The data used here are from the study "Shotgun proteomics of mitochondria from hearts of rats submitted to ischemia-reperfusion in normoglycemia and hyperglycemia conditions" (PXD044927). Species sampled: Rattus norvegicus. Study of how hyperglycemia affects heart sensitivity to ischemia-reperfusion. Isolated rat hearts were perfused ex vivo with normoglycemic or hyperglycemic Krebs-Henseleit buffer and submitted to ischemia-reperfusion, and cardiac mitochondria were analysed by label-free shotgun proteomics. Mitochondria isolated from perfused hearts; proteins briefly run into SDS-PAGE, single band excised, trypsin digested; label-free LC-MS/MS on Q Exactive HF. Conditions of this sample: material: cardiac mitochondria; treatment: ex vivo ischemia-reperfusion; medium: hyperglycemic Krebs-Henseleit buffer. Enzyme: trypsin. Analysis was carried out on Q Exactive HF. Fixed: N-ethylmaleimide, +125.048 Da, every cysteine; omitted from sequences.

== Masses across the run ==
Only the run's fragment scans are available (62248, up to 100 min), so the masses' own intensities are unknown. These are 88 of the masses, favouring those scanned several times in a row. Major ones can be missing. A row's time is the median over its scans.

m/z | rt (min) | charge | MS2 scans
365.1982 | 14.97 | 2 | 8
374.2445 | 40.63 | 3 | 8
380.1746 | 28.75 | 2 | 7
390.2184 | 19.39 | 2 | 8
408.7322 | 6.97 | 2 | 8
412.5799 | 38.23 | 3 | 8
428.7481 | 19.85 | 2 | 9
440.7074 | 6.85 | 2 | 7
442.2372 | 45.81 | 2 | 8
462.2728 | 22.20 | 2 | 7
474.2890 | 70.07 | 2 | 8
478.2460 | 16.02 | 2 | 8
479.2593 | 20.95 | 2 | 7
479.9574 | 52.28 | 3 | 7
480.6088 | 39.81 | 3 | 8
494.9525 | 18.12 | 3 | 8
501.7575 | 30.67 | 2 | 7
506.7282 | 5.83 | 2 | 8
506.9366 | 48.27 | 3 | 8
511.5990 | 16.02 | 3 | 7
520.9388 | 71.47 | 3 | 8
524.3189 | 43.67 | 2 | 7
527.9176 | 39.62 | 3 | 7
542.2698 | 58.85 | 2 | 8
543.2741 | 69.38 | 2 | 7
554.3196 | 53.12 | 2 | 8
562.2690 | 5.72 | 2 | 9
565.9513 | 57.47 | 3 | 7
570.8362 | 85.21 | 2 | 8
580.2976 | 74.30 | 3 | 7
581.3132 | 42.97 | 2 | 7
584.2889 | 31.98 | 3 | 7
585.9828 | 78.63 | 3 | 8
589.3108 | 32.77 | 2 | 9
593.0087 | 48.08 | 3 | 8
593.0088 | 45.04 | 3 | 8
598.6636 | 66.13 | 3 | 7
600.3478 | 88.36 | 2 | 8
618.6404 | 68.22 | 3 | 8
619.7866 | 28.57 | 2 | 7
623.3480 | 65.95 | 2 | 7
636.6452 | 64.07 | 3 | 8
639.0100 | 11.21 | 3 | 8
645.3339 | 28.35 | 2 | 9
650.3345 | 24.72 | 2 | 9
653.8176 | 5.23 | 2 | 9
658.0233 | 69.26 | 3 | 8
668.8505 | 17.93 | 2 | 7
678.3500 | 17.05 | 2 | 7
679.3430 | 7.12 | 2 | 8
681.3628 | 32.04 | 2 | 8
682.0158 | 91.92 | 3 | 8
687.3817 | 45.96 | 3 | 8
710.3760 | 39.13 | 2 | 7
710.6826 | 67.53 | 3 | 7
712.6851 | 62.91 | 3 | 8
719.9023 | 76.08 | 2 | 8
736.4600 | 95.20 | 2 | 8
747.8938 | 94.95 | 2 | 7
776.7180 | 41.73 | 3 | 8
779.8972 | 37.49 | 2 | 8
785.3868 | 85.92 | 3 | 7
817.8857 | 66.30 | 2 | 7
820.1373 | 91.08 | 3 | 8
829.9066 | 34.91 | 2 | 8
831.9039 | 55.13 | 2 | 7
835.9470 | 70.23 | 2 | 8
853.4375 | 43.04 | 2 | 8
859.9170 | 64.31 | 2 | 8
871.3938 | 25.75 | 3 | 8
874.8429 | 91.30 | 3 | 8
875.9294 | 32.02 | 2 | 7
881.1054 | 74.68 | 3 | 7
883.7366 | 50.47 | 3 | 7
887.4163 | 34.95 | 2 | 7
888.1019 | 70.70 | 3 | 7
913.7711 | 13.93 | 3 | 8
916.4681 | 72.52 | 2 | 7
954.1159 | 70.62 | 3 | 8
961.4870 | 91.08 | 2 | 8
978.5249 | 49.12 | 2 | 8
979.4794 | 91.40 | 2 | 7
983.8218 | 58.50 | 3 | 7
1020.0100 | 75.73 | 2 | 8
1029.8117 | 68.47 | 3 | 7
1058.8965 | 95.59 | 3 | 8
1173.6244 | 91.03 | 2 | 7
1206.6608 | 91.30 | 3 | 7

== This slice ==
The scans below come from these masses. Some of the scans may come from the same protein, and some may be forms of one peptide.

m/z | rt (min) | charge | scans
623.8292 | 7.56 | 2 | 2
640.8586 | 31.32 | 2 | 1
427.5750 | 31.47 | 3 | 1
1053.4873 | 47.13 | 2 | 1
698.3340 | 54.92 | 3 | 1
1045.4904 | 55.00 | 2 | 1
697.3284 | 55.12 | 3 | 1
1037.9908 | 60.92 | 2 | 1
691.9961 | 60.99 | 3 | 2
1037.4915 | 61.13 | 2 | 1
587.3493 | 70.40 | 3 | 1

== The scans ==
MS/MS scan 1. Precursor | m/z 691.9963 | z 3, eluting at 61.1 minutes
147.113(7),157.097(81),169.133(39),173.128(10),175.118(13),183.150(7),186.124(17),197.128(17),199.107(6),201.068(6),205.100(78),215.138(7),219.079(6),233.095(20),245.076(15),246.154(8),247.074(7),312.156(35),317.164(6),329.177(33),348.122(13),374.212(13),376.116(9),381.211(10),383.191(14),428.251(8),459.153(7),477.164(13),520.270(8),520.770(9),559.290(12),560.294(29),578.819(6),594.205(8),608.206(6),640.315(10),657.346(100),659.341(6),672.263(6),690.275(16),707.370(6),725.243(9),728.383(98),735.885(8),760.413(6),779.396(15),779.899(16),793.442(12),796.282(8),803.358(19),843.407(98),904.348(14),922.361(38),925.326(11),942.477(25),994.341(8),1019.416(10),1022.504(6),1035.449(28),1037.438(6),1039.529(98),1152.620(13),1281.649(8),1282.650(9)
Peak identities: y1 175.118, y2 246.154, y3 374.212, y4 560.294, y5 657.346, y5^2 329.177, y6 728.383, y7 843.407, y8 942.477, y9 1039.529, y9^2 520.270, y10 1152.620, y11 1281.649, b2 233.095, b3 348.122, b4 477.164, b5 608.206, b8 922.361, b9 1035.449, y5-17 640.315, y9-17 1022.504, b4-18 459.153, b8-18 904.348, a2 205.100, internal-PV-28 169.133, internal-GK 186.124, internal-PV 197.128, internal-MD-28 219.079, internal-DE 245.076, internal-MD 247.074, internal-PVD 312.156, internal-MGK 317.164, internal-MDE 376.116, internal-PVDA 383.191, internal-GKEI 428.251, y9^2 13C 520.770, y11 13C 1282.650
Ranking:
#1 TMDEMGKEIPVDAPWQAR 99%

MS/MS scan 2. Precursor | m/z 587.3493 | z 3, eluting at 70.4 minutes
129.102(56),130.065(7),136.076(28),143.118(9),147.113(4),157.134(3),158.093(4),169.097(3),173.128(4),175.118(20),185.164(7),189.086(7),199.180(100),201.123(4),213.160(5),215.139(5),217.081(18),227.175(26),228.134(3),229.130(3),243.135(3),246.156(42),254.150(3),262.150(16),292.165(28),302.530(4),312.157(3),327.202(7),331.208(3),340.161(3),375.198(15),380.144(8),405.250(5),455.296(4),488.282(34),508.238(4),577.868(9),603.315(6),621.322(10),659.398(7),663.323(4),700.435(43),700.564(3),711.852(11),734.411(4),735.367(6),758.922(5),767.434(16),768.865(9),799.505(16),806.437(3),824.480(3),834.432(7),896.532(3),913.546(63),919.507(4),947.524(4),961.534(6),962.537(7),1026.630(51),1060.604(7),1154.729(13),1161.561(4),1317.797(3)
Peak identities: y1 175.118, y2 246.156, y3 375.198, y4 488.282, y6 700.435, y7 799.505, y8 913.546, y9 1026.630, y10 1154.729, y10^2 577.868, y11 1317.797, y11^2 659.398, y13^2 767.434, b2 227.175, b6 734.411, b8 961.534, b9 1060.604, y1-17 158.093, y2-17 229.130, y13-17^2 758.922, a2 199.180, internal-LS-28 173.128, internal-VL-28 185.164, internal-SE-28 189.086, internal-LS 201.123, internal-VL 213.160, internal-LE-28 215.139, internal-SE 217.081, internal-IN 228.134, internal-LE 243.135, internal-YK 292.165, internal-INV 327.202, internal-SEY 380.144, internal-YKI 405.250, internal-KINV 455.296, internal-SEYK 508.238, Imm-Y 136.076, b8 13C 962.537
Ranking:
#1 LLSEYKINVLVLEAR 99%

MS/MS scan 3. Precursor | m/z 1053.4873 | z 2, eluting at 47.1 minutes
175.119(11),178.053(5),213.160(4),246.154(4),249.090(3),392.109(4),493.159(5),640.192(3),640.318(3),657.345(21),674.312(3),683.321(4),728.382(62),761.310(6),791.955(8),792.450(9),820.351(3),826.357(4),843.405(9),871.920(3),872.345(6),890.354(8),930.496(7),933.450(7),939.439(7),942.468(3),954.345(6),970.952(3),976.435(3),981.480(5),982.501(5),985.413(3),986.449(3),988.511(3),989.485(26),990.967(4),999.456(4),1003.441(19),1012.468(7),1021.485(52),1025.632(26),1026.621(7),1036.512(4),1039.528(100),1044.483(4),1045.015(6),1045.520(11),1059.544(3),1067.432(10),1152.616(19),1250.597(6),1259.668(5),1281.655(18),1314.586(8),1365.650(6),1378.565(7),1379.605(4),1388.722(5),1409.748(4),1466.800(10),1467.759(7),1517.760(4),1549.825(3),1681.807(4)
Compared with scan 1, this peptide measures about 31.99 Da heavier. Recurring here: scan 1's y2, y5, y6, y7, y8, y9, y10 and y11. Moved by the same mass: that scan's b5 to 640.192, b8 to 954.345, b9 to 1067.432.
Peak identities: y1 175.119, y2 246.154, y5 657.345, y6 728.382, y7 843.405, y8 942.468, y9 1039.528, y10 1152.616, y11 1281.655, y12 1409.748, y15^2 871.920, b2 249.090, b4 493.159, b5 640.192, b8 954.345, b9 1067.432, b12 1378.565, y5-17 640.318, b7-64 761.310, b8-64 890.354, b9-64 1003.441, b12-64 1314.586, p-64^2 1021.485, p-18^2 1044.483, internal-M[+15.9949]DE 392.109
Ranking:
#1 TM[+15.9949]DEM[+15.9949]GKEIPVDAPWQAR 99%

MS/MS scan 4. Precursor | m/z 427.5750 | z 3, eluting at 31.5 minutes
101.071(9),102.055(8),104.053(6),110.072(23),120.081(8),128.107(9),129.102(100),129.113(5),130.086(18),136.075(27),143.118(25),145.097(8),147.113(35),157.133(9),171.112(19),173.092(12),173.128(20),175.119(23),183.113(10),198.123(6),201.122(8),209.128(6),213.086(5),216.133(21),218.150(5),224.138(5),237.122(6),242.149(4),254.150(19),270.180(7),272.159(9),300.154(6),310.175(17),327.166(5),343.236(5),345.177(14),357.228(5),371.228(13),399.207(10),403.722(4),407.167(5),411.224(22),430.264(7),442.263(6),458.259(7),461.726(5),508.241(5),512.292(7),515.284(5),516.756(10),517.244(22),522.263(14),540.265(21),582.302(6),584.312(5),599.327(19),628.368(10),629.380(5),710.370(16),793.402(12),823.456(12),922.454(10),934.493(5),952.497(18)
Peak identities: y1 147.113, y2 310.175, y3 411.224, y4 540.265, y6 710.370, y7 823.456, y8 952.497, y10^2 584.312, b2 201.122, b4 458.259, b6 628.368, b7^2 371.228, y1-18 129.102, y1-17 130.086, y8-18 934.493, b2-18 183.113, a2 173.128, a4 430.264, internal-ELG 300.154, internal-SKE-18 327.166, internal-SKE 345.177, Imm-E 102.055, Imm-Y 136.075
Ranking:
#1 LSKELGIETYK 99%

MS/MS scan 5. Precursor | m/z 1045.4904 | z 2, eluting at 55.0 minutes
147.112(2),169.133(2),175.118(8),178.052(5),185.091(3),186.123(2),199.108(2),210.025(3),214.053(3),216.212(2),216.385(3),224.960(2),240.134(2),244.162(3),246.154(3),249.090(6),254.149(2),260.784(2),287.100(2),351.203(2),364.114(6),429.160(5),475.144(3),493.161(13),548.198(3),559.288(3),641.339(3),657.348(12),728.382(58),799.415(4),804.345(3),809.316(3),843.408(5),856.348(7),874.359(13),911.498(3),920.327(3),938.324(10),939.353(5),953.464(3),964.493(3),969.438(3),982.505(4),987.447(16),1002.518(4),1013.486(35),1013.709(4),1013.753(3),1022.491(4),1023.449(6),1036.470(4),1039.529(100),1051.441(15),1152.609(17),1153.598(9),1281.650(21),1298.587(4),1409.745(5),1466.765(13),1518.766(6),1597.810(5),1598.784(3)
Relative to scan 3, this peptide measures about 15.99 Da lighter. The peaks in common include that scan's y2, y5, y6, y7, y9, y10, y11 and y12. Shifted by that mass: that scan's b9 to 1051.441.
Peak identities: y1 175.118, y2 246.154, y5 657.348, y6 728.382, y7 843.408, y9 1039.529, y10 1152.609, y11 1281.650, y11^2 641.339, y12 1409.745, y13 1466.765, y14 1597.810, y14^2 799.415, b2 249.090, b3 364.114, b4 493.161, b7 809.316, b9 1051.441, y9-17 1022.491, b2-64 185.091, b4-64 429.160, b4-18 475.144, b8-64 874.359, b9-64 987.447, b12-64 1298.587, a9 1023.449, p-64^2 1013.486, p-18^2 1036.470, internal-GK 186.123
Ranking:
#1 TM[+15.9949]DEMGKEIPVDAPWQAR 99%

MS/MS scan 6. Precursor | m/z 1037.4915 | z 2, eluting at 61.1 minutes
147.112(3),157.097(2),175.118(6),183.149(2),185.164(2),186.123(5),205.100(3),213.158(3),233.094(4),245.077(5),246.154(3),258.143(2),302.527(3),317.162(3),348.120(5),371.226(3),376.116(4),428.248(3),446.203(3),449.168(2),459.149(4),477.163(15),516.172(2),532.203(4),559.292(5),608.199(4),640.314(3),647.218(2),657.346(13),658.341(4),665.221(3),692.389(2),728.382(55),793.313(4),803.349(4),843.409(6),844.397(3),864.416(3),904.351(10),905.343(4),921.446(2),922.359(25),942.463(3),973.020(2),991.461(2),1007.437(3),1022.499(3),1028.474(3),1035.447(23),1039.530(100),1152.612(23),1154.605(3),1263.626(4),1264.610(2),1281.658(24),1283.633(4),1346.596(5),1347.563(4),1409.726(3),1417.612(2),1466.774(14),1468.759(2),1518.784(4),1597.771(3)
The same neutral mass as scan 1, at another charge and at about the same time. Recurring here: that scan's y2, y5, y6, y7, y8, y9, y10 and y11.
Peak identities: y1 175.118, y2 246.154, y5 657.346, y6 728.382, y7 843.409, y8 942.463, y9 1039.530, y10 1152.612, y11 1281.658, y12 1409.726, y13 1466.774, y16^2 921.446, b2 233.094, b3 348.120, b4 477.163, b5 608.199, b6 665.221, b7 793.313, b8 922.359, b9 1035.447, b12 1346.596, b13 1417.612, y5-17 640.314, y9-17 1022.499, y11-18 1263.626, y11-17 1264.610, b4-18 459.149, b6-18 647.218, b8-18 904.351, b8-17 905.343, a2 205.100, a4 449.168, p-18^2 1028.474, internal-GK 186.123, internal-DE 245.077, internal-KE 258.143, internal-MGK 317.162, internal-KEI 371.226, internal-MDE 376.116, internal-GKEI 428.248, internal-EMGK 446.203
Ranking:
#1 TMDEMGKEIPVDAPWQAR 99%

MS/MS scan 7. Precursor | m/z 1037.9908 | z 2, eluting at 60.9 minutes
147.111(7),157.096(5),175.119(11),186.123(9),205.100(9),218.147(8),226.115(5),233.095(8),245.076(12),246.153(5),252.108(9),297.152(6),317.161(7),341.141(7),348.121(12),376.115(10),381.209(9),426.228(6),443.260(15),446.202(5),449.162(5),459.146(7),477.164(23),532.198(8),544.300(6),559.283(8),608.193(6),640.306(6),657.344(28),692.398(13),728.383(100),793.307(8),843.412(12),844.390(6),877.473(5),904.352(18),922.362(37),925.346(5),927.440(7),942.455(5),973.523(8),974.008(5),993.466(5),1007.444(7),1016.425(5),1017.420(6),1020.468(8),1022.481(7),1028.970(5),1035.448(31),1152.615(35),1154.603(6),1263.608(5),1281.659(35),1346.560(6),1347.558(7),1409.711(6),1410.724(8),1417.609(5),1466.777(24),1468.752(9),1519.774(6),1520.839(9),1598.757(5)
Peak identities: y1 175.119, y2 246.153, y5 657.344, y6 728.383, y7 843.412, y10 1152.615, y11 1281.659, y13 1466.777, b2 233.095, b3 348.121, b4 477.164, b8 922.362, b9 1035.448, b8-18 904.352, a2 205.100, p-17^2 1028.970, internal-GK 186.123, internal-DE 245.076, internal-MDE 376.115
Ranking:
#1 TMDEMGKEIPVDAPWQAR isolated at M+1 99%

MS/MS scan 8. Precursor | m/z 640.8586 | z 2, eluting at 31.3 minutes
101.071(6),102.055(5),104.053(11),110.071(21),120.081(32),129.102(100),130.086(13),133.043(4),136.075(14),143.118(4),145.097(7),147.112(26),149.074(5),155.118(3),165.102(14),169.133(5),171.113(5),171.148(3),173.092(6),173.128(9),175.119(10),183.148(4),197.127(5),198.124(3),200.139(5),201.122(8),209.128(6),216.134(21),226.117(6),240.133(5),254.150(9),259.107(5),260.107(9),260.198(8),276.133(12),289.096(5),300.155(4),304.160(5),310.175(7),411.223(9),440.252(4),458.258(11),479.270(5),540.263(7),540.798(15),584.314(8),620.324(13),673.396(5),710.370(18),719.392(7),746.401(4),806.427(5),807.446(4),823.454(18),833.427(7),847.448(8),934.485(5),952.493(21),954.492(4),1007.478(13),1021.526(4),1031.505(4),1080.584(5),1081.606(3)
Same neutral mass as scan 4, at another charge and at about the same time. Recurring here: that scan's y1, y2, y3, y4, y6, y7, y8 and y10^2.
Peak identities: y1 147.112, y2 310.175, y3 411.223, y4 540.263, y6 710.370, y7 823.454, y8 952.493, y9 1080.584, y9^2 540.798, y10^2 584.314, b2 201.122, b4 458.258, y1-18 129.102, y1-17 130.086, y7-17 806.427, y8-18 934.485, b4-18 440.252, a2 173.128, internal-ELG 300.155, Imm-E 102.055, Imm-Y 136.075
Ranking:
#1 LSKELGIETYK 99%

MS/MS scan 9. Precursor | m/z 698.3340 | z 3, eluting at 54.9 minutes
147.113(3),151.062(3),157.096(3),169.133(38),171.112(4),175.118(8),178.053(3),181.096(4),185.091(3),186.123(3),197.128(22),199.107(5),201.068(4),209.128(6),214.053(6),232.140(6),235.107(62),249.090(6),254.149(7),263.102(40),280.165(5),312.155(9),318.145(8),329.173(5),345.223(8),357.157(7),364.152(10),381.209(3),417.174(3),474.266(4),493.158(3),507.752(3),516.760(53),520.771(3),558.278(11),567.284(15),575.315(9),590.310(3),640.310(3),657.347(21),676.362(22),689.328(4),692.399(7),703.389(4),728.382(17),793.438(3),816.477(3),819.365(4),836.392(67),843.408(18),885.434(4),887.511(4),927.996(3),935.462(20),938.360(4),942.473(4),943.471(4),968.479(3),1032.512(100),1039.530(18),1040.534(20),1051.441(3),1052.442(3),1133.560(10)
Peak identities: y1 175.118, y5 657.347, y5^2 329.173, y6 728.382, y7 843.408, y8 942.473, y9 1039.530, b2 249.090, b4 493.158, b8 938.360, b9 1051.441, b2-64 185.091, y8 13C 943.471, y9 13C 1040.534, b9 13C 1052.442
Ranking:
#1 TM[+15.9949]DEMGKEIPVDAPWQAR isolated at M+3 90%

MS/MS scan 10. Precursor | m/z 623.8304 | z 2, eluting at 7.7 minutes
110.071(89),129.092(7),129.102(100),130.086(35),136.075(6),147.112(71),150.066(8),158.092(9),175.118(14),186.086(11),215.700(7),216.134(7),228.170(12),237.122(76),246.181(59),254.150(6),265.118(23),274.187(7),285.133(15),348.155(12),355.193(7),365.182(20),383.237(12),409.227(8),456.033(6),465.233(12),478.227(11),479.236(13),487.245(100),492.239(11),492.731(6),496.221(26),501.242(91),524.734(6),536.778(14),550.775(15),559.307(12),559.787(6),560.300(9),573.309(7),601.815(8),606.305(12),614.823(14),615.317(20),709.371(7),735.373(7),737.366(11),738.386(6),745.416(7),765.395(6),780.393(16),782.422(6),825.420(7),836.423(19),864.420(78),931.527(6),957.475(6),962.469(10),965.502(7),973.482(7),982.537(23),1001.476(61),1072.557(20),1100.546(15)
Peak identities: y1 147.112, y2 246.181, y3 383.237, y6 782.422, y8 982.537, y9^2 573.309, b2 265.118, b4 465.233, b6 735.373, b7 864.420, b8 1001.476, b8^2 501.242, b9 1100.546, b9^2 550.775, y1-18 129.102, y1-17 130.086, y2-18 228.170, y6-17 765.395, b3-18 348.155, b8-18^2 492.239, b8-17^2 492.731, a2 237.122, a7 836.423, a8 973.482, a9 1072.557, p-18^2 614.823, p-17^2 615.317, Imm-H 110.071, Imm-Y 136.075
Ranking:
#1 TYTVRNEHVK 99%

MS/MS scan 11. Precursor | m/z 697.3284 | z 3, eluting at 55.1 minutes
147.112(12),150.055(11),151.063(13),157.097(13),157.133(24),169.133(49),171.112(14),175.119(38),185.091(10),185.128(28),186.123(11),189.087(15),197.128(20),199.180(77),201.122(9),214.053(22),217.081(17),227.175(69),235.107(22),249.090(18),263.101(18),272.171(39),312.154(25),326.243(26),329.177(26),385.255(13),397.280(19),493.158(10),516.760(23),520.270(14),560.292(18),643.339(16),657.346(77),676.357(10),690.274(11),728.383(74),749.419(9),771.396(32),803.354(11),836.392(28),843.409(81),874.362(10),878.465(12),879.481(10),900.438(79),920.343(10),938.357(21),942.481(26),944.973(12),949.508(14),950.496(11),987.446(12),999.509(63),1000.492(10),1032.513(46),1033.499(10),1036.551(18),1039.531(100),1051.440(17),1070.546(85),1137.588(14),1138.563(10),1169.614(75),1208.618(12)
Same neutral mass as scan 5, at another charge and at about the same time. The peaks in common include scan 5's b2, b4, b9, y1, y5, y6, y7 and y9.
Peak identities: y1 175.119, y4 560.292, y5 657.346, y5^2 329.177, y6 728.383, y7 843.409, y8 942.481, y9 1039.531, y9^2 520.270, b2 249.090, b4 493.158, b8 938.357, b9 1051.440, b2-64 185.091, b8-64 874.362, b8-18 920.343, b9-64 987.446, internal-PVD 312.154
Ranking:
#1 TM[+15.9949]DEMGKEIPVDAPWQAR 98%

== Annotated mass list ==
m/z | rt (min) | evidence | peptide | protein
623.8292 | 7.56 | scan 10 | TYTVRNEHVK | Maoa
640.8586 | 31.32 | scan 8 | LSKELGIETYK | Maoa
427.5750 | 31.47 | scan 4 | LSKELGIETYK | Maoa
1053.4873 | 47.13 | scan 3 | TM[+15.9949]DEM[+15.9949]GKEIPVDAPWQAR | Maoa
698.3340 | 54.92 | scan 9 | TM[+15.9949]DEMGKEIPVDAPWQAR isolated at M+3 | Maoa
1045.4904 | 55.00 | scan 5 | TM[+15.9949]DEMGKEIPVDAPWQAR | Maoa
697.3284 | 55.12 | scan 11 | TM[+15.9949]DEMGKEIPVDAPWQAR | Maoa
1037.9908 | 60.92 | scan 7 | TMDEMGKEIPVDAPWQAR isolated at M+1 | Maoa
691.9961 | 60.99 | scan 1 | TMDEMGKEIPVDAPWQAR | Maoa
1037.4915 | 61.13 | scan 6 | TMDEMGKEIPVDAPWQAR | Maoa
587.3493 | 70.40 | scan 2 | LLSEYKINVLVLEAR | Maoa

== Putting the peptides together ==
- Scans 1, 2, 3, 4, 5, 6, 7, 8, 9, 10 and 11: 4 peptides of Amine oxidase [flavin-containing] A (Maoa, P21396). These scans cover residues 31-45, 52-61, 80-90 and 130-147 of its 526 residues.